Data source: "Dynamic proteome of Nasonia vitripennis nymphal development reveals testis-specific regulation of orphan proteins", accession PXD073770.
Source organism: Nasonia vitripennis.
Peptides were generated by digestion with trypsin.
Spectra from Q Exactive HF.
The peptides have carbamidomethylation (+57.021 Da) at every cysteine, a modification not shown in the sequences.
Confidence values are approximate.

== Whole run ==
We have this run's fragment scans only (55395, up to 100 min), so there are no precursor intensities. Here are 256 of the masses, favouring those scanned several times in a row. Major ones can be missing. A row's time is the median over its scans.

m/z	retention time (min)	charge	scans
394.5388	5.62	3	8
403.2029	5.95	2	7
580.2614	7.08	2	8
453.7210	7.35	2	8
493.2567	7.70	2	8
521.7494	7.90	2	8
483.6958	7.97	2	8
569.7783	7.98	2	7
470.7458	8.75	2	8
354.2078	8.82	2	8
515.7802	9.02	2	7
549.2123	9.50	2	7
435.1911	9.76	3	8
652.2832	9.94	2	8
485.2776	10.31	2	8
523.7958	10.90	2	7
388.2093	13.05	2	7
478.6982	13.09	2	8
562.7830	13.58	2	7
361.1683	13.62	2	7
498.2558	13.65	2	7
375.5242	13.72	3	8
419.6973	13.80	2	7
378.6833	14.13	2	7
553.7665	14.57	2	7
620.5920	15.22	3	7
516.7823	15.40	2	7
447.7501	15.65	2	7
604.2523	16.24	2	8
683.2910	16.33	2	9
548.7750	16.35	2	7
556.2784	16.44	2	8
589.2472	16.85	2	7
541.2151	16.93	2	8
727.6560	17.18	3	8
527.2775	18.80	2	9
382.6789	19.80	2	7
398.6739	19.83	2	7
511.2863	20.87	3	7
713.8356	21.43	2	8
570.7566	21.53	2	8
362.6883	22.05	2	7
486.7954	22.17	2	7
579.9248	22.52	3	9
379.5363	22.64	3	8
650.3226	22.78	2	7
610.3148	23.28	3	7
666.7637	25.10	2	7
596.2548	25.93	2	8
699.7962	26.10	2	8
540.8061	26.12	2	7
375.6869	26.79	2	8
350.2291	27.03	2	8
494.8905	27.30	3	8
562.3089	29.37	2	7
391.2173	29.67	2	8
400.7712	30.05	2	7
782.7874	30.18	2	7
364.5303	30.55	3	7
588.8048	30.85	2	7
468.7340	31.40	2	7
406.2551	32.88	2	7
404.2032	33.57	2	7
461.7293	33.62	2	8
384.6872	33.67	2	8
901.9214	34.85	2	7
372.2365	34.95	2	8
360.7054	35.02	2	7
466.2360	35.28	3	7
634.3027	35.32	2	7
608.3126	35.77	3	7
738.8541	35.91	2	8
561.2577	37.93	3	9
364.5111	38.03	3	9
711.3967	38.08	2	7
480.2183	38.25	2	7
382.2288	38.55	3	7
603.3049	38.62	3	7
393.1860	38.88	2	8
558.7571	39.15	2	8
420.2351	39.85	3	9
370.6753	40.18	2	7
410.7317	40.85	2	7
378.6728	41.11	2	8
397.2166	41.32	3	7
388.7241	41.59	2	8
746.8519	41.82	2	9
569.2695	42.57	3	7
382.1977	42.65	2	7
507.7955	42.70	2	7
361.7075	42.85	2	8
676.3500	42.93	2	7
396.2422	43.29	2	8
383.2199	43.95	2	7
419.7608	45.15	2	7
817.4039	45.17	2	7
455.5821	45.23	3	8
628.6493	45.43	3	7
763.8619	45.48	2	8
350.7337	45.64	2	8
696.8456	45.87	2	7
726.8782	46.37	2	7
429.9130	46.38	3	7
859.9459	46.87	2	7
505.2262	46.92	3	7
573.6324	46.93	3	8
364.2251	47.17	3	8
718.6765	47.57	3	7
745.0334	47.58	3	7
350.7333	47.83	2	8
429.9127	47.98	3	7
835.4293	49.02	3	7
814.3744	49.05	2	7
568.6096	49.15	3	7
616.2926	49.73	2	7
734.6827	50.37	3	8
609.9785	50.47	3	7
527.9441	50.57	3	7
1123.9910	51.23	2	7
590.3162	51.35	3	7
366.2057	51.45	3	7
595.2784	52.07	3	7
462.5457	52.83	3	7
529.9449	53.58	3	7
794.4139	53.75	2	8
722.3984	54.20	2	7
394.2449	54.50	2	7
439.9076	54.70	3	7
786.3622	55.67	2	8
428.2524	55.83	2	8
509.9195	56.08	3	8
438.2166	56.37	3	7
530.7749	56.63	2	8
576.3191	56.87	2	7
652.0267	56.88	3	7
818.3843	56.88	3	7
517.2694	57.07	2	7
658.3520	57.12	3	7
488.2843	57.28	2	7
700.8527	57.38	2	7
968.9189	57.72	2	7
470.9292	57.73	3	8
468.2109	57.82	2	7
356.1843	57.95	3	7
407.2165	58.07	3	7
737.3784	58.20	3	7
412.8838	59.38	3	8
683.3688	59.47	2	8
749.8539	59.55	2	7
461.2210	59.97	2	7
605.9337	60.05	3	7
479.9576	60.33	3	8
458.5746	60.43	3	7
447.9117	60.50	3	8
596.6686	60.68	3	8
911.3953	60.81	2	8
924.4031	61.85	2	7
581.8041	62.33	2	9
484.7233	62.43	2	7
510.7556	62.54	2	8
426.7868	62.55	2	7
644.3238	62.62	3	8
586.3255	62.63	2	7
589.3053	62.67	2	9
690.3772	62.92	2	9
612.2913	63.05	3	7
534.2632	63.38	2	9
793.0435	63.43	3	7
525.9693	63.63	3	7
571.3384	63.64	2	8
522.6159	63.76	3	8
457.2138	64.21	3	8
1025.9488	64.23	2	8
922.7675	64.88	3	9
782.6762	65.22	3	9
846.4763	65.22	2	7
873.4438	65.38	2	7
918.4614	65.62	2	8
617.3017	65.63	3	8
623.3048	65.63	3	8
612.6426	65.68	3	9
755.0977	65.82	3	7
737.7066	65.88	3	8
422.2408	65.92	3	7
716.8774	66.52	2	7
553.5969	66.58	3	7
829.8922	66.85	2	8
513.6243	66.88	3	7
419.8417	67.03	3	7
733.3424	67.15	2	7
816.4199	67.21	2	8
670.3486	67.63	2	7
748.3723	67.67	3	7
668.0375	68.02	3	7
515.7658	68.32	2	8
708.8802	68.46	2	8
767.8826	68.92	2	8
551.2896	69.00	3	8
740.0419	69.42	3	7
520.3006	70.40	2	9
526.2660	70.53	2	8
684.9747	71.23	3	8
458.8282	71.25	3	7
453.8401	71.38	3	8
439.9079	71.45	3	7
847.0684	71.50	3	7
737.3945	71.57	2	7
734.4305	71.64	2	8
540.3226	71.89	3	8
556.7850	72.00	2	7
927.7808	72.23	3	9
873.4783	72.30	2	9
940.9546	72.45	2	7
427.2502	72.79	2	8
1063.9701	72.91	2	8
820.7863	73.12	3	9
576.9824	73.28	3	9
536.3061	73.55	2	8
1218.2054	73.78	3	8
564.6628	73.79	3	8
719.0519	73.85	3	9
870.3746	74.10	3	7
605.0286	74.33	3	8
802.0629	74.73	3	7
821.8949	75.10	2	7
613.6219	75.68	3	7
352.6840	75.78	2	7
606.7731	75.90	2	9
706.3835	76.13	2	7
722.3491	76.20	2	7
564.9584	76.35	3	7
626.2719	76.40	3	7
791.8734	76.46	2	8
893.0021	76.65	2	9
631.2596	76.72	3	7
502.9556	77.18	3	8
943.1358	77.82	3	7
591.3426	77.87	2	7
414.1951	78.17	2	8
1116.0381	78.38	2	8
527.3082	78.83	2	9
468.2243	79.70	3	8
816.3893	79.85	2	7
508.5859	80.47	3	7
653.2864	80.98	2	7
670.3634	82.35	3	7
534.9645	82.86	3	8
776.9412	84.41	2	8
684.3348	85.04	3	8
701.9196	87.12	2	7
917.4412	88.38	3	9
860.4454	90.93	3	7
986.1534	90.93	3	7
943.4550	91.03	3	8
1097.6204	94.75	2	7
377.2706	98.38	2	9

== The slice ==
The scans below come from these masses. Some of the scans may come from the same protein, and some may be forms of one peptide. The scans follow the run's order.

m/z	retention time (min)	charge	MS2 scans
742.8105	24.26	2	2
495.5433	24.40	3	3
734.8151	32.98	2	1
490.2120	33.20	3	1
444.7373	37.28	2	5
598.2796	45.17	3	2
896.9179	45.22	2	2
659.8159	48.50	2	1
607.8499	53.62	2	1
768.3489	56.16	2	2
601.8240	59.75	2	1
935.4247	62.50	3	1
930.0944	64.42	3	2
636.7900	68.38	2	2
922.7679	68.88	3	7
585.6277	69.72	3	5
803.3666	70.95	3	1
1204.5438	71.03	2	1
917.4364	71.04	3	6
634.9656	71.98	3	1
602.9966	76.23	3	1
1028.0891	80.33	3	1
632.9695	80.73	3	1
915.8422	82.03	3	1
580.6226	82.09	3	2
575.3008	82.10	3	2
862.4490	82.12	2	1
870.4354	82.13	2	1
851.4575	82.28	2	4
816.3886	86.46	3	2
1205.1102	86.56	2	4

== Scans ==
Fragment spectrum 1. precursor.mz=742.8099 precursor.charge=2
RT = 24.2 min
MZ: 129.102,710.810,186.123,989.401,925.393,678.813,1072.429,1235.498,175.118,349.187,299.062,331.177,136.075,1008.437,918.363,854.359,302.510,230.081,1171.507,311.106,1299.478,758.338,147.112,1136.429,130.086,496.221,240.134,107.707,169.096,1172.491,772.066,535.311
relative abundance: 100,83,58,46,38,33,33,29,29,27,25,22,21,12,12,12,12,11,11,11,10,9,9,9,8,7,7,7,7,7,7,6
Suggested sequence: GKYM[+15.9949]ACCM[+15.9949]LYR
Chance of being right: 99%
Protein: Tubulin alpha chain (100123147, A0A7M7G8B7)
Interpreted peaks: 136.075 immonium Y, 169.096 b2-17, 175.118 y1, 186.123 b2, 331.177 b3-18, 349.187 b3, 496.221 b4, 710.810 p-64(2+), 758.338 y5, 854.359 y6-64, 918.363 y6, 989.401 y7, 1072.429 y8-64, 1136.429 y8, 1235.498 y9-64, 1299.478 y9

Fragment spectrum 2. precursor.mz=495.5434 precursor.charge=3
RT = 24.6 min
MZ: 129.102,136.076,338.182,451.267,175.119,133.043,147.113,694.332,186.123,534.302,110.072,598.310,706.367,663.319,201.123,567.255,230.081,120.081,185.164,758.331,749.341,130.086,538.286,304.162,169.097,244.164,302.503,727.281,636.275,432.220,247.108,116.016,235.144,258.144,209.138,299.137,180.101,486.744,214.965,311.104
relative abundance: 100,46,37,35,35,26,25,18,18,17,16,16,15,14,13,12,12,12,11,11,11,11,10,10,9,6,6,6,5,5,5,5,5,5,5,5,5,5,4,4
The same neutral mass as scan 1, in a different charge state and at about the same time. Shared peaks include scan 1's b2, y1 and y5.
Suggested sequence: GKYM[+15.9949]ACCM[+15.9949]LYR
Chance of being right: 99%
Protein: Tubulin alpha chain (100123147, A0A7M7G8B7)
Interpreted peaks: 133.043 immonium C(cam), 136.076 immonium Y, 169.097 b2-17, 175.119 y1, 186.123 b2, 338.182 y2, 432.220 b4-64, 451.267 y3, 534.302 y4-64, 567.255 b5, 694.332 y5-64, 727.281 b6, 758.331 y5

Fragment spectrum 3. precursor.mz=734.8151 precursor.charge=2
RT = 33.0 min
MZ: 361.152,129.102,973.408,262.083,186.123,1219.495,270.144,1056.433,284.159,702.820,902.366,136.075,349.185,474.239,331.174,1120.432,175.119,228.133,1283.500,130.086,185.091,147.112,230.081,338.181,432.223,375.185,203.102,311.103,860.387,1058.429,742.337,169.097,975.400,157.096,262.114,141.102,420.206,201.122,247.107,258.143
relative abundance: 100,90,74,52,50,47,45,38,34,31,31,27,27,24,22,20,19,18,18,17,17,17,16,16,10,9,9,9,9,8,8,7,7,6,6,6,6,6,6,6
Against scan 1, the neutral mass is about 15.99 Da lighter. Recurring here: scan 1's b2, b3 and y1. Moved by the same mass: scan 1's y5 to 742.337, y6 to 902.366, y7 to 973.408, y8 to 1120.432, y9 to 1283.500.
Suggested sequence: GKYM[+15.9949]ACCMLYR
Chance of being right: 99%
Protein: Tubulin alpha chain (100123147, A0A7M7G8B7)
Interpreted peaks: 136.075 immonium Y, 169.097 b2-17, 175.119 y1, 186.123 b2, 331.174 b3-18, 338.181 y2, 349.185 b3, 432.223 b4-64, 742.337 y5, 902.366 y6, 973.408 y7, 1056.433 y8-64, 1120.432 y8, 1219.495 y9-64, 1283.500 y9

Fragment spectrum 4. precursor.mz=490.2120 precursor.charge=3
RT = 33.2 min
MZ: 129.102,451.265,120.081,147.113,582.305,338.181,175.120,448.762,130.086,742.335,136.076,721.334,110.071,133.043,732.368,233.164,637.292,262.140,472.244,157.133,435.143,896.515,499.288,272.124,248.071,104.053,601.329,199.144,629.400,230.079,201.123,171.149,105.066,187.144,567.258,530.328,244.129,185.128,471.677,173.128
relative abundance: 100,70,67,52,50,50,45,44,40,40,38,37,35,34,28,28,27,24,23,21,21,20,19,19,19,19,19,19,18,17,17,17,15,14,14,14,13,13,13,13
The same neutral mass as scan 3, in a different charge state and at about the same time. Recurring here: scan 3's y1, y2 and y5.
Suggested sequence: GKYM[+15.9949]ACCMLYR
Chance of being right: 99%
Protein: Tubulin alpha chain (100123147, A0A7M7G8B7)
Interpreted peaks: 104.053 immonium M, 133.043 immonium C(cam), 136.076 immonium Y, 175.120 y1, 338.181 y2, 451.265 y3, 567.258 b5, 582.305 y4, 742.335 y5

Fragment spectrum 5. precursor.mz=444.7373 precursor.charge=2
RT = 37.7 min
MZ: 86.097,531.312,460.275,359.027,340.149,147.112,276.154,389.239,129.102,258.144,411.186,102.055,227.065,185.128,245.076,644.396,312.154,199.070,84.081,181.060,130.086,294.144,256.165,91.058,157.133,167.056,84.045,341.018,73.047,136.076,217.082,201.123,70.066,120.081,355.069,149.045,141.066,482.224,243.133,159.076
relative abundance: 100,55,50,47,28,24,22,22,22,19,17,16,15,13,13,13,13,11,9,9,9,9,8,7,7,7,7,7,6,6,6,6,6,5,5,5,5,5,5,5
Suggested sequence: EDLAALEK
Chance of being right: 99%
Protein: Tubulin alpha chain (100123147, A0A7M7G8B7)
Interpreted peaks: 84.045 immonium E-18, 84.081 immonium K-17, 86.097 immonium L/I, 102.055 a1, 129.102 y1-18, 130.086 y1-17, 147.112 y1, 157.133 internal LA-28, 185.128 internal LA, 217.082 a2, 227.065 b2-18, 243.133 internal LE, 245.076 b2, 256.165 internal LAA, 258.144 y2-18, 276.154 y2, 340.149 b3-18, 389.239 y3, 411.186 b4-18, 460.275 y4, 482.224 b5-18, 531.312 y5, 644.396 y6

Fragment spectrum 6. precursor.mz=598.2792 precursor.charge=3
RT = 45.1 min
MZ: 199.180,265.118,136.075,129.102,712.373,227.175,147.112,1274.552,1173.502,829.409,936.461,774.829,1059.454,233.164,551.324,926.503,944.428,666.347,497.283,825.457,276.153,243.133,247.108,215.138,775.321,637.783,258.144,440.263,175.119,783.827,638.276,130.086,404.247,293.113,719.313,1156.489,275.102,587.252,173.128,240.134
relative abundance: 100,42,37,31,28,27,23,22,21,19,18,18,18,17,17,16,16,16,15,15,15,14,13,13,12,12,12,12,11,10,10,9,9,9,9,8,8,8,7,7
Suggested sequence: IIEYTNDDYDFKEK
Chance of being right: 99%
Protein: peptidylprolyl isomerase (A0A7M7Q270)
Interpreted peaks: 129.102 y1-18, 130.086 y1-17, 136.075 immonium Y, 147.112 y1, 199.180 a2, 215.138 internal IE-28, 227.175 b2, 243.133 internal IE, 247.108 internal YT-18, 258.144 y2-18, 265.118 internal YT, 275.102 internal EY-18, 276.153 y2, 293.113 internal EY, 404.247 y3, 551.324 y4, 587.252 y9(2+), 637.783 y10(2+), 666.347 y5, 719.313 y11(2+), 774.829 y12-18(2+), 775.321 y12-17(2+), 783.827 y12(2+), 829.409 y6, 944.428 y7, 1059.454 y8, 1156.489 y9-17, 1173.502 y9, 1274.552 y10
Looks chimeric with: VGLTLSQGPPAR, 2+, precursor 598.34. Ions: 175.119 y1, 440.263 y4, 497.283 y5, 712.373 y7, 825.457 y8, 926.503 y9

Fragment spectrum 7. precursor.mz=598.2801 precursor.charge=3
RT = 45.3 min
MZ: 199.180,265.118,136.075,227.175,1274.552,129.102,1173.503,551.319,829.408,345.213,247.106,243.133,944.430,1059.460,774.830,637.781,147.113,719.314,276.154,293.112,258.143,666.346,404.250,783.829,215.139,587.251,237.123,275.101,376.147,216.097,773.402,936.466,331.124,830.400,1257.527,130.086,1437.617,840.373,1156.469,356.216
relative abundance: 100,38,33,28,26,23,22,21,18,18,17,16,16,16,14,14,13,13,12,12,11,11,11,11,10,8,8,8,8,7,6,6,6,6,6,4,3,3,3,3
The same precursor as scan 6 and at about the same time. Recurring here: scan 6's y7, y8, y9, y9(2+), y10, y10(2+), y11(2+) and y12(2+).
Suggested sequence: IIEYTNDDYDFKEK
Chance of being right: 99%
Protein: peptidylprolyl isomerase (A0A7M7Q270)
Interpreted peaks: 129.102 y1-18, 130.086 y1-17, 136.075 immonium Y, 147.113 y1, 199.180 a2, 215.139 internal IE-28, 216.097 internal TN, 227.175 b2, 237.123 internal YT-28, 243.133 internal IE, 247.106 internal YT-18, 258.143 y2-18, 265.118 internal YT, 275.101 internal EY-18, 276.154 y2, 293.112 internal EY, 331.124 internal TND, 356.216 b3, 404.250 y3, 551.319 y4, 587.251 y9(2+), 637.781 y10(2+), 666.346 y5, 719.314 y11(2+), 774.830 y12-18(2+), 783.829 y12(2+), 829.408 y6, 840.373 y13(2+), 944.430 y7, 1059.460 y8, 1156.469 y9-17, 1173.503 y9, 1257.527 y10-17, 1274.552 y10, 1437.617 y11

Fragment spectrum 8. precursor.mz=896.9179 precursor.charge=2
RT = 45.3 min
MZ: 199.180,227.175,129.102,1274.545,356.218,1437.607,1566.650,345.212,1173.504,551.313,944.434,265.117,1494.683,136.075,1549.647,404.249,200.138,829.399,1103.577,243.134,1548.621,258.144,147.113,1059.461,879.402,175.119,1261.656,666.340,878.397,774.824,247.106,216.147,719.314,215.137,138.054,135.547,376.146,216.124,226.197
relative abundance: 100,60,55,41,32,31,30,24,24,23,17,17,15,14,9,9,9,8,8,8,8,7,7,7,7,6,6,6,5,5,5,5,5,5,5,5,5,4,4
Same neutral mass as scan 7, at another charge and at about the same time. Shared peaks include that scan's y5, y6, y7, y8, y9, y10, y11 and y11(2+).
Suggested sequence: IIEYTNDDYDFKEK
Chance of being right: 99%
Protein: peptidylprolyl isomerase (A0A7M7Q270)
Interpreted peaks: 129.102 y1-18, 136.075 immonium Y, 147.113 y1, 199.180 a2, 215.137 internal IE-28, 227.175 b2, 243.134 internal IE, 247.106 internal YT-18, 258.144 y2-18, 265.117 internal YT, 356.218 b3, 404.249 y3, 551.313 y4, 666.340 y5, 719.314 y11(2+), 774.824 y12-18(2+), 829.399 y6, 944.434 y7, 1059.461 y8, 1173.504 y9, 1274.545 y10, 1437.607 y11, 1548.621 y12-18, 1549.647 y12-17, 1566.650 y12

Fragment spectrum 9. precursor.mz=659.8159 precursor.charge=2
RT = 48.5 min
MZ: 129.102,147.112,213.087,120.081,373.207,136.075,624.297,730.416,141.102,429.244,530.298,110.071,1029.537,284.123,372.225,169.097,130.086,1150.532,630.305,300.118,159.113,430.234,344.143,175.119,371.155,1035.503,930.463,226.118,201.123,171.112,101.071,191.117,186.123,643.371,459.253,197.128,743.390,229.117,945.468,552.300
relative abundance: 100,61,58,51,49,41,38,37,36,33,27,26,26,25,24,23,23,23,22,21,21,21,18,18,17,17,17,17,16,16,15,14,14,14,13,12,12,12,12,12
Suggested sequence: APDSW[+31.9898]SLTGPQK
Chance of being right: 90%
Protein: peptidylprolyl isomerase (A0A7M7Q270)
Interpreted peaks: 101.071 immonium Q, 129.102 y1-18, 130.086 y1-17, 141.102 a2, 147.112 y1, 169.097 b2, 284.123 b3, 300.118 internal PDS, 371.155 b4, 372.225 y3, 429.244 y4, 624.297 y11(2+), 643.371 y6, 930.463 y8-18, 1035.503 y9, 1150.532 y10

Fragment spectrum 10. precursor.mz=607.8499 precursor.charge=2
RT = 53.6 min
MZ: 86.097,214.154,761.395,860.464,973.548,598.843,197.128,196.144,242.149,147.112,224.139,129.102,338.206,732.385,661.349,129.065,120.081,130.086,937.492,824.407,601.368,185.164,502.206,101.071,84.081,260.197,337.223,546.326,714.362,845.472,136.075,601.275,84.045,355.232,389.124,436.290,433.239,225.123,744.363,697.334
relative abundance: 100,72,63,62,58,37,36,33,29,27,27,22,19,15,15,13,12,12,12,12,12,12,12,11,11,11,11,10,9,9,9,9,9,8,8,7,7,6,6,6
Suggested sequence: QIIVCNNLIK
Chance of being right: 99%
Protein: peptidylprolyl isomerase (A0A7M7Q270)
Interpreted peaks: 84.045 immonium Q-17, 84.081 immonium K-17, 86.097 immonium L/I, 101.071 a1, 129.102 y1-18, 130.086 y1-17, 147.112 y1, 214.154 a2, 224.139 b2-18, 225.123 b2-17, 242.149 b2, 260.197 y2, 337.223 b3-18, 338.206 b3-17, 355.232 b3, 389.124 internal CNN, 436.290 b4-18, 502.206 internal CNNL, 598.843 p-18(2+), 601.368 y5, 744.363 y6-17, 761.395 y6, 824.407 b7-18, 860.464 y7, 937.492 b8-18, 973.548 y8
Looks chimeric with: FKQLGATTELADLGTQK, 3+, precursor 607.67. Ions: 433.239 y4, 546.326 y5, 661.349 y6, 732.385 y7, 845.472 y8

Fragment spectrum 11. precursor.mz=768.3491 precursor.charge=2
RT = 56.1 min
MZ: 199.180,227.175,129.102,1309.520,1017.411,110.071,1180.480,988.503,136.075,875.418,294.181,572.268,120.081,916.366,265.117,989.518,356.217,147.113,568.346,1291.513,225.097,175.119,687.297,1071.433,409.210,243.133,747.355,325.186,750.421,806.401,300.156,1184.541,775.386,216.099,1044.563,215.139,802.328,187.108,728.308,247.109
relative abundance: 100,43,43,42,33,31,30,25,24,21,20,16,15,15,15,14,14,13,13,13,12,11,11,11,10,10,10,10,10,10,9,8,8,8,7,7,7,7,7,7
Against scan 6, the neutral mass is about 257.13 Da lighter. The peaks in common include that scan's b2 and y1. Shifted by that mass: scan 6's y5 to 409.210 (y3 here), y6 to 572.268 (y4 here), y7 to 687.297 (y5 here), y8 to 802.328 (y6 here), y9 to 916.366 (y7 here).
Suggested sequence: IIEYTNDDYDFK
Chance of being right: 99%
Protein: peptidylprolyl isomerase (A0A7M7Q270)
Interpreted peaks: 120.081 immonium F, 129.102 y1-18, 136.075 immonium Y, 147.113 y1, 199.180 a2, 215.139 internal IE-28, 216.099 internal TN, 227.175 b2, 243.133 internal IE, 247.109 internal YT-18, 265.117 internal YT, 294.181 y2, 356.217 b3, 409.210 y3, 572.268 y4, 687.297 y5, 802.328 y6, 916.366 y7, 1017.411 y8, 1180.480 y9, 1291.513 y10-18, 1309.520 y10

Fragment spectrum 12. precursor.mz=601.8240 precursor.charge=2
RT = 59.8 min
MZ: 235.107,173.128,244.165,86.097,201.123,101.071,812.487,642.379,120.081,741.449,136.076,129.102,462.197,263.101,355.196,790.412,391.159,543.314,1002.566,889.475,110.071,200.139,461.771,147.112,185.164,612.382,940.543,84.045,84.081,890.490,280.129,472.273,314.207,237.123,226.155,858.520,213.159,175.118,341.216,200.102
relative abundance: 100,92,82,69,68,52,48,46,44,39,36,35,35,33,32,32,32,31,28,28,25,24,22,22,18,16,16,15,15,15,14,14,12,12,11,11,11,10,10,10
Suggested sequence: DFQAVVAVEPK
Chance of being right: 99%
Protein: peptidylprolyl isomerase (A0A7M7Q270)
Interpreted peaks: 84.045 immonium E-18, 84.081 immonium K-17, 101.071 immonium Q, 120.081 immonium F, 129.102 y1-18, 147.112 y1, 200.102 internal QA, 226.155 y2-18, 235.107 a2, 244.165 y2, 263.101 b2, 341.216 internal AVVA, 355.196 y3-18, 391.159 b3, 461.771 y9-18(2+), 462.197 b4, 472.273 y4, 543.314 y5, 642.379 y6, 741.449 y7, 812.487 y8, 940.543 y9

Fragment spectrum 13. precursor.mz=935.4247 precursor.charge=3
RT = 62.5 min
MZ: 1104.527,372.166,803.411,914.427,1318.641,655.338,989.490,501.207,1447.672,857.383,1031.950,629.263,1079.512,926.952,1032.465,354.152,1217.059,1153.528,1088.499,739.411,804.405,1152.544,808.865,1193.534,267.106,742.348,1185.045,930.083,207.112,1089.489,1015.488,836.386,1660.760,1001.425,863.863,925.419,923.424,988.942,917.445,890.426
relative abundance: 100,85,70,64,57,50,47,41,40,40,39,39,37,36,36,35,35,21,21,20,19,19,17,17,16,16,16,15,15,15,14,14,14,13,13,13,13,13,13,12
Suggested sequence: AYHEQLSVSEITNACFEPANQM[+15.9949]VK with a sodium ion in place of a proton (+21.982 Da) (unlocalised)
Chance of being right: 40%
Protein: a variant or close relative of Tubulin alpha chain (100123147, A0A7M7G8B7), if the peptide is right
Interpreted peaks: 207.112 a2, 267.106 internal HE, 354.152 b3-18, 372.166 b3, 501.207 b4, 629.263 b5, 739.411 y7-64, 742.348 b6, 803.411 y7, 857.383 y22(3+), 914.427 y8-18, 1001.425 b17(2+), 1015.488 b9, 1031.950 y18(2+), 1079.512 y9, 1088.499 y19(2+), 1152.544 y20(2+), 1185.045 y21-64(2+), 1217.059 y21(2+)

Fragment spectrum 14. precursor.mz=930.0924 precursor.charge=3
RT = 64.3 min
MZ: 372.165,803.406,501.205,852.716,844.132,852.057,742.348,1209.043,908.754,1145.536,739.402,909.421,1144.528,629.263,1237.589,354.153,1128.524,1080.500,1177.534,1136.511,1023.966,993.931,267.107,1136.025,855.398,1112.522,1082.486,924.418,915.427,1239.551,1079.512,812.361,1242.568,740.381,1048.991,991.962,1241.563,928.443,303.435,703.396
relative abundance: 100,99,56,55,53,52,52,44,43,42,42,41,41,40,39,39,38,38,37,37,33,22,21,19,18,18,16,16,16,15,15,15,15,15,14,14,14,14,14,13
Suggested sequence: AYHEQLSVAEITNACFEPANQM[+15.9949]VK plus a sodium ion in place of a proton (+21.982 Da), site not determined
Chance of being right: 40%
Protein: Tubulin alpha chain (100123147, A0A7M7G8B7), if the peptide is right
Interpreted peaks: 267.107 internal HE, 354.153 b3-18, 372.165 b3, 501.205 b4, 629.263 b5, 739.402 y7-64, 742.348 b6, 803.406 y7, 812.361 b7-17, 852.057 y22(3+), 908.754 p-64(3+), 915.427 y8-17, 924.418 p-17(3+), 928.443 b8, 991.962 y18-64(2+), 1023.966 y18(2+), 1079.512 y9, 1080.500 y19(2+), 1136.025 y20-17(2+), 1144.528 y20(2+), 1209.043 y21(2+), 1239.551 y10

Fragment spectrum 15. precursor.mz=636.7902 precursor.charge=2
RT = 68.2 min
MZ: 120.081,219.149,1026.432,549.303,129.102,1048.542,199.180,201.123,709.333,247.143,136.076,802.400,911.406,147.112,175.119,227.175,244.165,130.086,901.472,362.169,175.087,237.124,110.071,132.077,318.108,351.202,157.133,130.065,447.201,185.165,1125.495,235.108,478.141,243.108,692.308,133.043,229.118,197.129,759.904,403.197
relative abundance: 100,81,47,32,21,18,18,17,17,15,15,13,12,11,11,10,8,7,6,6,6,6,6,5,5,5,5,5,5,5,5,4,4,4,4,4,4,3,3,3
Suggested sequence: FVDW[+15.9949]CPTGFK
Chance of being right: 90%
Protein: Tubulin alpha chain (100123147, A0A7M7G8B7)
Interpreted peaks: 120.081 immonium F, 129.102 y1-18, 130.086 y1-17, 133.043 immonium C(cam), 147.112 y1, 219.149 a2, 247.143 b2, 318.108 internal DW[+15.9949], 351.202 y3, 362.169 b3, 403.197 internal PTGF, 447.201 y7-18(2+), 478.141 internal DW[+15.9949]C, 549.303 y5, 692.308 y6-17, 709.333 y6, 911.406 y7, 1026.432 y8, 1125.495 y9

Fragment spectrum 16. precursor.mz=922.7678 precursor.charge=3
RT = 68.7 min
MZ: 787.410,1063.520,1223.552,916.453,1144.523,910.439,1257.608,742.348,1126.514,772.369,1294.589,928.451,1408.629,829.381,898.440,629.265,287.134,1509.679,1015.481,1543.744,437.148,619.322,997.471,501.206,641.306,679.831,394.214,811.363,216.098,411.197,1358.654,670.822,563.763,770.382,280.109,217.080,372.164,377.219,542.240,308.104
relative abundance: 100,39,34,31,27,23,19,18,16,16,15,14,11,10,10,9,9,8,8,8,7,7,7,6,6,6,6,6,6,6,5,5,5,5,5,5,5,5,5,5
Suggested sequence: AYHEQLSVSEITNACFEPANQMVK
Chance of being right: 99%
Protein: a variant or close relative of Tubulin alpha chain (100123147, A0A7M7G8B7)
Interpreted peaks: 216.098 internal TN, 217.080 internal SE, 280.109 internal CF-28, 287.134 internal TNA, 308.104 internal CF, 372.164 b3, 377.219 y3, 411.197 internal PANQ, 437.148 internal CFE, 501.206 b4, 542.240 internal PANQM, 563.763 b10-18(2+), 619.322 y5, 629.265 b5, 641.306 internal PANQMV, 670.822 b12-18(2+), 679.831 b12(2+), 742.348 b6, 770.382 y7-17, 772.369 b14(2+), 787.410 y7, 811.363 b7-18, 829.381 b7, 898.440 y8-18, 910.439 b8-18, 916.453 y8, 928.451 b8, 997.471 b9-18, 1015.481 b9, 1063.520 y9, 1126.514 b10-18, 1144.523 b10, 1223.552 y10, 1257.608 b11, 1294.589 y11, 1358.654 b12, 1408.629 y12, 1509.679 y13, 1543.744 b14

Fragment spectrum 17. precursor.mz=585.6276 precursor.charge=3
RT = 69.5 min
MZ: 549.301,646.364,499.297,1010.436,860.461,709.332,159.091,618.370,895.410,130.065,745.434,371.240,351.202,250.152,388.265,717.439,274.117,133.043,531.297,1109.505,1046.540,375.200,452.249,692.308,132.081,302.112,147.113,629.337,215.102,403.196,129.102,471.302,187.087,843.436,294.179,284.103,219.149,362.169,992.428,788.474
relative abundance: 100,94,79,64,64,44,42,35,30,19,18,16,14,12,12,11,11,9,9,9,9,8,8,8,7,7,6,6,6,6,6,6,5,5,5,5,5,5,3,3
Against scan 15, the neutral mass is about 482.30 Da heavier. Recurring here: that scan's y1, y3, y5 and y6.
Suggested sequence: RTIQFVDWCPTGFK
Chance of being right: 99%
Protein: Tubulin alpha chain (100123147, A0A7M7G8B7)
Interpreted peaks: 129.102 y1-18, 133.043 immonium C(cam), 147.113 y1, 159.091 immonium W, 215.102 internal VD, 250.152 b4(2+), 274.117 internal DW-28, 294.179 y2, 302.112 internal DW, 351.202 y3, 362.169 internal FVD, 371.240 b3, 375.200 internal QFV, 403.196 internal PTGF, 452.249 y4, 471.302 a4, 499.297 b4, 549.301 y5, 618.370 a5, 629.337 b5-17, 646.364 b5, 692.308 y6-17, 709.332 y6, 717.439 a6, 745.434 b6, 843.436 b7-17, 860.461 b7, 895.410 y7, 992.428 y8-18, 1010.436 y8, 1046.540 b8, 1109.505 y9

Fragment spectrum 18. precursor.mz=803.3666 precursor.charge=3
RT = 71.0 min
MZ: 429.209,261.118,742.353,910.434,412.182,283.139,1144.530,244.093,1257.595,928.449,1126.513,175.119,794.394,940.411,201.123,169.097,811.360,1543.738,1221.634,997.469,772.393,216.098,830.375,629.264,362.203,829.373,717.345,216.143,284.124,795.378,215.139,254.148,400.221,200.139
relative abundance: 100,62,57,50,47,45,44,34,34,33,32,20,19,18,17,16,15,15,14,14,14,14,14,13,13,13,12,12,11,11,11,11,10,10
Relative to scan 16, the neutral mass is about 358.20 Da lighter. The peaks in common include scan 16's b5, b6, b7, b8, b10, b11 and b14. Shifted by that mass: scan 16's y5 to 261.118 (y2 here), y7 to 429.209 (y4 here).
Suggested sequence: AYHEQLSVSEITNACFEPANQ
Chance of being right: 90%
Protein: a variant or close relative of Tubulin alpha chain (100123147, A0A7M7G8B7)
Interpreted peaks: 169.097 internal PA, 201.123 internal LS, 215.139 internal IT, 216.098 internal TN, 244.093 y2-17, 261.118 y2, 283.139 internal PAN, 412.182 y4-17, 429.209 y4, 629.264 b5, 742.353 b6, 811.360 b7-18, 829.373 b7, 830.375 b7 M+1, 910.434 b8-18, 928.449 b8, 997.469 b9-18, 1126.513 b10-18, 1144.530 b10, 1257.595 b11, 1543.738 b14

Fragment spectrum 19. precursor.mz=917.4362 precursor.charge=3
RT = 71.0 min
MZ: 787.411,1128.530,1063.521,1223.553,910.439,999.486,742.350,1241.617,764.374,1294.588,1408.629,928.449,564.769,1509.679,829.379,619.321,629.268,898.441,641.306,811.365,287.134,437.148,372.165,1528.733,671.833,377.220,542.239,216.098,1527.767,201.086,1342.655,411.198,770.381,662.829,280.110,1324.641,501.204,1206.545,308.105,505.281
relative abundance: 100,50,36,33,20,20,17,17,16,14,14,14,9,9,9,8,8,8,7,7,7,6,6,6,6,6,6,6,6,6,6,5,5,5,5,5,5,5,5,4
Suggested sequence: AYHEQLSVAEITNACFEPANQMVK
Chance of being right: 99%
Protein: Tubulin alpha chain (100123147, A0A7M7G8B7)
Interpreted peaks: 201.086 internal AE, 216.098 internal TN, 280.110 internal CF-28, 287.134 internal TNA, 308.105 internal CF, 372.165 b3, 377.220 y3, 411.198 internal PANQ, 437.148 internal CFE, 501.204 b4, 505.281 y4, 542.239 internal PANQM, 564.769 b10(2+), 619.321 y5, 629.268 b5, 641.306 internal PANQMV, 662.829 b12-18(2+), 671.833 b12(2+), 742.350 b6, 764.374 b14(2+), 770.381 y7-17, 787.411 y7, 811.365 b7-18, 829.379 b7, 898.441 y8-18, 910.439 b8-18, 928.449 b8, 999.486 b9, 1063.521 y9, 1128.530 b10, 1223.553 y10, 1241.617 b11, 1294.588 y11, 1324.641 b12-18, 1342.655 b12, 1408.629 y12, 1509.679 y13

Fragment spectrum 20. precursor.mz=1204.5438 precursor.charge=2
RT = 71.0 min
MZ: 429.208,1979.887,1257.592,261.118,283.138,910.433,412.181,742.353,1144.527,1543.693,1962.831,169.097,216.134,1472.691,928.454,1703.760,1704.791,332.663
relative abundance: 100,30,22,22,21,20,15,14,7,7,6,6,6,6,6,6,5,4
The same neutral mass as scan 18, in a different charge state and at about the same time. The peaks in common include that scan's b6, b8, b10, b11, y2 and y4.
Suggested sequence: AYHEQLSVSEITNACFEPANQ
Chance of being right: 90%
Protein: a variant or close relative of Tubulin alpha chain (100123147, A0A7M7G8B7)
Interpreted peaks: 169.097 internal PA, 261.118 y2, 283.138 internal PAN, 412.181 y4-17, 429.208 y4, 742.353 b6, 910.433 b8-18, 928.454 b8, 1144.527 b10, 1257.592 b11, 1472.691 b13, 1703.760 b15, 1962.831 b17-17, 1979.887 b17

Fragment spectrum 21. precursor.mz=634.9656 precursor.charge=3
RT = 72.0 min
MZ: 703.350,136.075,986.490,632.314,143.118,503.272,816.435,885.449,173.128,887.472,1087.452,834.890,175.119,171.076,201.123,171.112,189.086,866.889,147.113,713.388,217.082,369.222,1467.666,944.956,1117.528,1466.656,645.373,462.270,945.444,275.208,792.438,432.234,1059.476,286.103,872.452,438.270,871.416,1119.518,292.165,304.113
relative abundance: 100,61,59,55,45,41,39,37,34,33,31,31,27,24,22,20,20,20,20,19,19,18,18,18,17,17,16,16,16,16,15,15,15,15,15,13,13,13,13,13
Suggested sequence: no peptide assigned

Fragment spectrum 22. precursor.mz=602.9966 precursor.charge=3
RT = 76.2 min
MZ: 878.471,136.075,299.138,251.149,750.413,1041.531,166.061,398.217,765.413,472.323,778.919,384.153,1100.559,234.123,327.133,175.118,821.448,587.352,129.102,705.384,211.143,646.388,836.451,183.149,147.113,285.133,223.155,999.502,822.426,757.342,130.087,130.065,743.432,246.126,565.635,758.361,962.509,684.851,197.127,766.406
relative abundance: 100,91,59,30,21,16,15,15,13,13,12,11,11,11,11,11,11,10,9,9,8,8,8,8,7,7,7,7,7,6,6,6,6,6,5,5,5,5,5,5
Suggested sequence: no confident match

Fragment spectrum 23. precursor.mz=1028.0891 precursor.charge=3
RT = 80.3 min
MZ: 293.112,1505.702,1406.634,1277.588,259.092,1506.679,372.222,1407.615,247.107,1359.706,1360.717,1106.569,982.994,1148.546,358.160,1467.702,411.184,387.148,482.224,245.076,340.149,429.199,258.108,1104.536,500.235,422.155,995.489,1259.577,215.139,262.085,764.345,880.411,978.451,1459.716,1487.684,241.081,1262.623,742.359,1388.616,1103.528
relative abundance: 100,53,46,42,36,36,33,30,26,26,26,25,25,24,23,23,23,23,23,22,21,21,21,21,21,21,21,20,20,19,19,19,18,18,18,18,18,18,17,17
Suggested sequence: EDLAALEKDYEEVGM[+15.9949]DSTEGEGEGAEEY via the M+1 peak
Chance of being right: 90%
Protein: Tubulin alpha chain (100123147, A0A7M7G8B7)
Interpreted peaks: 241.081 internal EE-18, 245.076 b2, 258.108 internal EGA, 259.092 internal EE, 293.112 y2-18, 340.149 b3-18, 358.160 b3, 387.148 internal EGAE, 411.184 b4-18, 422.155 y3-18, 429.199 b4, 482.224 b5-18, 500.235 b5, 742.359 b7, 1148.546 b10, 1259.577 b11-18, 1277.588 b11, 1388.616 b12-18, 1406.634 b12, 1487.684 b13-18, 1505.702 b13

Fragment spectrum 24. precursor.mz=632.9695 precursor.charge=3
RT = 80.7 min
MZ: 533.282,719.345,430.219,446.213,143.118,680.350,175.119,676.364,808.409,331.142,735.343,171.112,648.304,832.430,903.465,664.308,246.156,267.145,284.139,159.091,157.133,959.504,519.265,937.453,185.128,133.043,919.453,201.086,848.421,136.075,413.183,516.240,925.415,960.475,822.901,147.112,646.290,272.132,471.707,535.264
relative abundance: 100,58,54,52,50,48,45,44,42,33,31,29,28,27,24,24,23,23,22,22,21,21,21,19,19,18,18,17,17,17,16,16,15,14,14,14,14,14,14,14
Suggested sequence: AVCMLSNTTAIAEAW[+31.9898]AR
Chance of being right: 85%
Protein: Tubulin alpha chain (100123147, A0A7M7G8B7)
Interpreted peaks: 133.043 immonium C(cam), 143.118 a2, 159.091 immonium W, 171.112 b2, 175.119 y1, 246.156 y2, 331.142 b3, 446.213 y3-18, 535.264 y4, 646.290 y5-18, 664.308 y5, 735.343 y6, 848.421 y7, 919.453 y8

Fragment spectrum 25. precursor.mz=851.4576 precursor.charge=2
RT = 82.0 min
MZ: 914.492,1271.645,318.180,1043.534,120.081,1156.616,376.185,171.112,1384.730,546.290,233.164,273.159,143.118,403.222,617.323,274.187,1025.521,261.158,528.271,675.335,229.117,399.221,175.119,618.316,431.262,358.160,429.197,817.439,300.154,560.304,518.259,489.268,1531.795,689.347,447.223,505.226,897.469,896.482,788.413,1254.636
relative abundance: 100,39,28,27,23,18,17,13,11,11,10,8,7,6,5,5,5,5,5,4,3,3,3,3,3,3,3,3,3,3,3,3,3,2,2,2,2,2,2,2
Suggested sequence: AVFIDLEPTVVDEVR
Chance of being right: 99%
Protein: Tubulin alpha chain (100123147, A0A7M7G8B7)
Interpreted peaks: 120.081 immonium F, 143.118 a2, 171.112 b2, 175.119 y1, 229.117 internal ID, 233.164 internal FI-28, 261.158 internal FI, 274.187 y2, 318.180 b3, 358.160 internal DLE, 376.185 internal FID, 431.262 b4, 489.268 internal FIDL, 518.259 y4, 546.290 b5, 617.323 y5, 788.413 b7, 817.439 y7, 896.482 y8-18, 897.469 y8-17, 914.492 y8, 1025.521 y9-18, 1043.534 y9, 1156.616 y10, 1271.645 y11, 1384.730 y12, 1531.795 y13

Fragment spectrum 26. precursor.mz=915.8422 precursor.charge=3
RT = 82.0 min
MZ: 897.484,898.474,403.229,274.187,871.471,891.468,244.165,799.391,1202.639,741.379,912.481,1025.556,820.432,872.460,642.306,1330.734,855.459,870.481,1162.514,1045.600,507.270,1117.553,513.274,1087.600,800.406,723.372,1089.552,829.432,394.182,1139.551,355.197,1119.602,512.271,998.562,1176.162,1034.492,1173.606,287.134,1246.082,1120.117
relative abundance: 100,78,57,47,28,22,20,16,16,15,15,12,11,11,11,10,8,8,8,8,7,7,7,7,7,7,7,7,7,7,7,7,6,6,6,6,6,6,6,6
Suggested sequence: GQAHLELAAPELAIKDFQAVVAVEPK via the M+1 peak
Chance of being right: 90%
Protein: peptidylprolyl isomerase (A0A7M7Q270)
Interpreted peaks: 244.165 y2, 355.197 y3-18, 394.182 b4, 507.270 b5, 820.432 b8, 870.481 y16-17(2+), 891.468 b9, 998.562 y19(2+), 1087.600 y10, 1117.553 b11, 1176.162 y22(2+), 1202.639 y11, 1330.734 y12

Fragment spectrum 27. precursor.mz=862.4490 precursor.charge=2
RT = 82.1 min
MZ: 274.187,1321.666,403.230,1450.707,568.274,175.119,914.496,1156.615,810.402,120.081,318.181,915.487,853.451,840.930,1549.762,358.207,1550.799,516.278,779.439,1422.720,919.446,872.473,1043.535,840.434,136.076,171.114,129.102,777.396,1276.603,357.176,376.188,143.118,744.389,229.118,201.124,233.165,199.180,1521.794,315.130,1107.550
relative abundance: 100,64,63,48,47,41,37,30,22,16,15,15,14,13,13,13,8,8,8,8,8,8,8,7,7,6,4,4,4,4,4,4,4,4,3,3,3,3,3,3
Against scan 25, this peptide measures about 21.98 Da heavier. Recurring here: that scan's b2, b3, y1, y2, y8, y9 and y10. Shifted by that mass: that scan's b5 to 568.274, b7 to 810.402.
Suggested sequence: AVFIDLEPTVVDEVR and a sodium ion in place of a proton (+21.982 Da), position not fixed by the fragments
Chance of being right: 90%
Protein: Tubulin alpha chain (100123147, A0A7M7G8B7)
Interpreted peaks: 120.081 immonium F, 143.118 a2, 171.114 b2, 175.119 y1, 201.124 internal TV, 229.118 internal EV, 274.187 y2, 318.181 b3, 403.230 y3, 568.274 b5, 777.396 y13(2+), 810.402 b7, 853.451 p-18(2+), 914.496 y8, 1043.535 y9, 1156.615 y10, 1276.603 y11-17, 1321.666 b12, 1422.720 a13, 1450.707 b13, 1549.762 b14

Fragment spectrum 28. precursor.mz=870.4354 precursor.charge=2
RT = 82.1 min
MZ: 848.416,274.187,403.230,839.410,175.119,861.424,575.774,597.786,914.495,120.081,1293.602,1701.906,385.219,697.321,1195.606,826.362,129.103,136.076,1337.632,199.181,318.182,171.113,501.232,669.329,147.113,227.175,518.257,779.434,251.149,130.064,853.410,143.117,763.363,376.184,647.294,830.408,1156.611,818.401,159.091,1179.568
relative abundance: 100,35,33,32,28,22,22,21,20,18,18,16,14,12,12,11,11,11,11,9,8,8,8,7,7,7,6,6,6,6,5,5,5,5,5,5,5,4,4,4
Against scan 25, the neutral mass is about 37.96 Da heavier. Shared peaks include scan 25's b2, b3, y1, y2, y4, y8 and y10.
Suggested sequence: AVFIDLEPTVVDEVR with a potassium ion in place of a proton (+37.956 Da) (unlocalised)
Chance of being right: 90%
Protein: Tubulin alpha chain (100123147, A0A7M7G8B7)
Interpreted peaks: 120.081 immonium F, 143.117 a2, 171.113 b2, 175.119 y1, 274.187 y2, 318.182 b3, 385.219 y3-18, 403.230 y3, 501.232 y4-17, 518.257 y4, 861.424 p-18(2+), 914.495 y8, 1156.611 y10, 1337.632 b12

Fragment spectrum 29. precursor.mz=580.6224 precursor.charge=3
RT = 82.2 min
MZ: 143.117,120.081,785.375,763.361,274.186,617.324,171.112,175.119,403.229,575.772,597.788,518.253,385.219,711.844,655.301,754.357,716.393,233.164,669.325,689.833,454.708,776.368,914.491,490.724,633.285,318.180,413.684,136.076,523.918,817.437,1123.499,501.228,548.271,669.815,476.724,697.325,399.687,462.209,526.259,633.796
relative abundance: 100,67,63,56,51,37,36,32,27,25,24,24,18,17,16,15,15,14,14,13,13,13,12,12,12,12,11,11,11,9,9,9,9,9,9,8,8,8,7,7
Compared with scan 25, this peptide measures about 37.94 Da heavier. Shared peaks include scan 25's b2, b3, y1, y2, y4, y5, y7 and y8.
Suggested sequence: AVFIDLEPTVVDEVR with a calcium ion in place of two protons (+37.947 Da); the site is not settled
Chance of being right: 90%
Protein: Tubulin alpha chain (100123147, A0A7M7G8B7)
Interpreted peaks: 120.081 immonium F, 143.117 a2, 171.112 b2, 175.119 y1, 274.186 y2, 318.180 b3, 385.219 y3-18, 403.229 y3, 501.228 y4-17, 518.253 y4, 523.918 y13(3+), 597.788 y10(2+), 617.324 y5, 655.301 y11(2+), 711.844 y12(2+), 716.393 y6, 776.368 y13-18(2+), 785.375 y13(2+), 817.437 y7, 914.491 y8

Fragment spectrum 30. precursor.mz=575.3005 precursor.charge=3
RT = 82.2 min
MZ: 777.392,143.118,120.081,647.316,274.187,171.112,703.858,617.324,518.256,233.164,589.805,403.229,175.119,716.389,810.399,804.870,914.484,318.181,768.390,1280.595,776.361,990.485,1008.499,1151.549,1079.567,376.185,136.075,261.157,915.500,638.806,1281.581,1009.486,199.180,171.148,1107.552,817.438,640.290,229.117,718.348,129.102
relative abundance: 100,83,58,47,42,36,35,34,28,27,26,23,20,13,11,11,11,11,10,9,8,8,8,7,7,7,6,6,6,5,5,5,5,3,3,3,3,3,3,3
The same neutral mass as scan 27, at another charge and at about the same time. A modification may sit on another residue here, which would move the fragments between the two sites. Recurring here: that scan's b2, b3, b7, y1, y2, y3, y8 and y13(2+).
Suggested sequence: AVFIDLEPTVVDEVR, carrying a sodium ion in place of a proton (+21.982 Da) at an undetermined site
Chance of being right: 90%
Protein: Tubulin alpha chain (100123147, A0A7M7G8B7)
Interpreted peaks: 120.081 immonium F, 143.118 a2, 171.112 b2, 175.119 y1, 229.117 internal ID, 233.164 internal FI-28, 261.157 internal FI, 274.187 y2, 318.181 b3, 376.185 internal FID, 403.229 y3, 518.256 y4, 589.805 y10(2+), 617.324 y5, 638.806 y11-17(2+), 647.316 y11(2+), 703.858 y12(2+), 716.389 y6, 768.390 y13-18(2+), 777.392 y13(2+), 810.399 b7, 817.438 y7, 914.484 y8, 990.485 b9-18, 1008.499 b9

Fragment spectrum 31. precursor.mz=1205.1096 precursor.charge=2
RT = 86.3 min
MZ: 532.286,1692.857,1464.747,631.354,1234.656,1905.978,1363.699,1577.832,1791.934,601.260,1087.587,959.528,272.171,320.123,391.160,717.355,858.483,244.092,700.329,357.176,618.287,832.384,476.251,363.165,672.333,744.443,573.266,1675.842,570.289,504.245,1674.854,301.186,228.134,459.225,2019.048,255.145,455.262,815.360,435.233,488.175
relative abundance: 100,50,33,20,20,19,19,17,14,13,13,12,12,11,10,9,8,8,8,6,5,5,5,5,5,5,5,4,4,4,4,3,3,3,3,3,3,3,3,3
Suggested sequence: FDGALNVDLTEFQTNLVPYPR
Chance of being right: 99%
Protein: Tubulin alpha chain (100123147, A0A7M7G8B7)
Interpreted peaks: 228.134 internal LN, 244.092 internal DGA, 255.145 y2-17, 272.171 y2, 320.123 b3, 357.176 internal DGAL, 363.165 a4, 391.160 b4, 435.233 y3, 476.251 a5, 504.245 b5, 532.286 y4, 601.260 b6-17, 618.287 b6, 631.354 y5, 700.329 b7-17, 717.355 b7, 744.443 y6, 815.360 b8-17, 832.384 b8, 858.483 y7, 959.528 y8, 1087.587 y9, 1234.656 y10, 1363.699 y11, 1464.747 y12, 1577.832 y13, 1674.854 y14-18, 1675.842 y14-17, 1692.857 y14, 1791.934 y15, 1905.978 y16, 2019.048 y17

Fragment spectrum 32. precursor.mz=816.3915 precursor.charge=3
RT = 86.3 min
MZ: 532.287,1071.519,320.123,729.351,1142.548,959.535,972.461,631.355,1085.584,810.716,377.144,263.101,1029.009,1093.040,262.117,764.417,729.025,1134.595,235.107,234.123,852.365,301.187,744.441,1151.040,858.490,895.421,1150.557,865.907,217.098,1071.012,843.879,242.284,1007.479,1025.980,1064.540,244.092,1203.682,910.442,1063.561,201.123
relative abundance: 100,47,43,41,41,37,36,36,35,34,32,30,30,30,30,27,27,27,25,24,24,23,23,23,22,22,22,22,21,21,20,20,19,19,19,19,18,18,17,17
Compared with scan 31, this peptide measures about 37.95 Da heavier. Recurring here: that scan's b3, y4, y5, y6, y7 and y8.
Suggested sequence: FDGALNVDLTEFQTNLVPYPR with a potassium ion in place of a proton (+37.956 Da) (unlocalised)
Chance of being right: 90%
Protein: Tubulin alpha chain (100123147, A0A7M7G8B7)
Interpreted peaks: 235.107 a2, 244.092 internal DGA, 263.101 b2, 320.123 b3, 532.287 y4, 631.355 y5, 729.025 y19(3+), 744.441 y6, 810.716 p-17(3+), 858.490 y7, 865.907 y14(2+), 959.535 y8, 972.461 y16(2+), 1029.009 y17(2+), 1064.540 y18(2+), 1093.040 y19(2+), 1150.557 y20(2+)

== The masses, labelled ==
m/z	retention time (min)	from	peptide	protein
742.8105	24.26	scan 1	GKYM[+15.9949]ACCM[+15.9949]LYR	Tubulin alpha chain (A0A7M7G8B7)
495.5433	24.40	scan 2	GKYM[+15.9949]ACCM[+15.9949]LYR	Tubulin alpha chain (A0A7M7G8B7)
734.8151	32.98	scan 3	GKYM[+15.9949]ACCMLYR	Tubulin alpha chain (A0A7M7G8B7)
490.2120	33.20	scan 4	GKYM[+15.9949]ACCMLYR	Tubulin alpha chain (A0A7M7G8B7)
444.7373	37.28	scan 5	EDLAALEK	Tubulin alpha chain (A0A7M7G8B7)
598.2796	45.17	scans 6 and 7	IIEYTNDDYDFKEK	peptidylprolyl isomerase (A0A7M7Q270)
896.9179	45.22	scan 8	IIEYTNDDYDFKEK	peptidylprolyl isomerase (A0A7M7Q270)
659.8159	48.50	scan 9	APDSW[+31.9898]SLTGPQK	peptidylprolyl isomerase (A0A7M7Q270)
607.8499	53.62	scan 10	QIIVCNNLIK	peptidylprolyl isomerase (A0A7M7Q270)
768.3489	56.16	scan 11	IIEYTNDDYDFK	peptidylprolyl isomerase (A0A7M7Q270)
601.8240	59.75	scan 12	DFQAVVAVEPK	peptidylprolyl isomerase (A0A7M7Q270)
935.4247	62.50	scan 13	AYHEQLSVSEITNACFEPANQM[+15.9949]VK, carrying a sodium ion in place of a proton (+21.982 Da) at an undetermined site (only a guess)	a variant or close relative of Tubulin alpha chain (A0A7M7G8B7), if the peptide is right
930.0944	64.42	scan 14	AYHEQLSVAEITNACFEPANQM[+15.9949]VK and a sodium ion in place of a proton (+21.982 Da), position not fixed by the fragments (only a guess)	Tubulin alpha chain (A0A7M7G8B7), if the peptide is right
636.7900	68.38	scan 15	FVDW[+15.9949]CPTGFK	Tubulin alpha chain (A0A7M7G8B7)
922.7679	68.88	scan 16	AYHEQLSVSEITNACFEPANQMVK	a variant or close relative of Tubulin alpha chain (A0A7M7G8B7)
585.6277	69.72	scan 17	RTIQFVDWCPTGFK	Tubulin alpha chain (A0A7M7G8B7)
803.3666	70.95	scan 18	AYHEQLSVSEITNACFEPANQ	a variant or close relative of Tubulin alpha chain (A0A7M7G8B7)
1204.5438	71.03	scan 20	AYHEQLSVSEITNACFEPANQ	a variant or close relative of Tubulin alpha chain (A0A7M7G8B7)
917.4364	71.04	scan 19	AYHEQLSVAEITNACFEPANQMVK	Tubulin alpha chain (A0A7M7G8B7)
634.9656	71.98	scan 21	no label	-
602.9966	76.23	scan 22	no label	-
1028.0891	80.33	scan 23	EDLAALEKDYEEVGM[+15.9949]DSTEGEGEGAEEY via the M+1 peak	Tubulin alpha chain (A0A7M7G8B7)
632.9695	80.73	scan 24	AVCMLSNTTAIAEAW[+31.9898]AR	Tubulin alpha chain (A0A7M7G8B7)
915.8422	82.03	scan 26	GQAHLELAAPELAIKDFQAVVAVEPK via the M+1 peak	peptidylprolyl isomerase (A0A7M7Q270)
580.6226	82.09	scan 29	AVFIDLEPTVVDEVR with a calcium ion in place of two protons (+37.947 Da); the site is not settled	Tubulin alpha chain (A0A7M7G8B7)
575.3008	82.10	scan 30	AVFIDLEPTVVDEVR + a sodium ion in place of a proton (+21.982 Da) (site open)	Tubulin alpha chain (A0A7M7G8B7)
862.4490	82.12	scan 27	AVFIDLEPTVVDEVR + a sodium ion in place of a proton (+21.982 Da) (site open)	Tubulin alpha chain (A0A7M7G8B7)
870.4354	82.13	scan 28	AVFIDLEPTVVDEVR and a potassium ion in place of a proton (+37.956 Da), position not fixed by the fragments	Tubulin alpha chain (A0A7M7G8B7)
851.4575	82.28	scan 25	AVFIDLEPTVVDEVR	Tubulin alpha chain (A0A7M7G8B7)
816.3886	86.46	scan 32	FDGALNVDLTEFQTNLVPYPR with a potassium ion in place of a proton (+37.956 Da) (unlocalised)	Tubulin alpha chain (A0A7M7G8B7)
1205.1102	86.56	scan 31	FDGALNVDLTEFQTNLVPYPR	Tubulin alpha chain (A0A7M7G8B7)

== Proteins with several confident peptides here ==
- Scans 1, 2, 3, 4, 5, 15, 16, 17, 18, 19, 20, 23, 24, 25, 27, 28, 29, 30, 31 and 32: 11 peptides of Tubulin alpha chain (100123147, A0A7M7G8B7) or of its close relatives. Scans 13 and 14 may belong here too.
- Scans 6, 7, 8, 9, 10, 11, 12 and 26: 6 peptides of peptidylprolyl isomerase (A0A7M7Q270). These scans cover residues 235-246, 276-289, 342-367 and 374-383 of its 461 residues.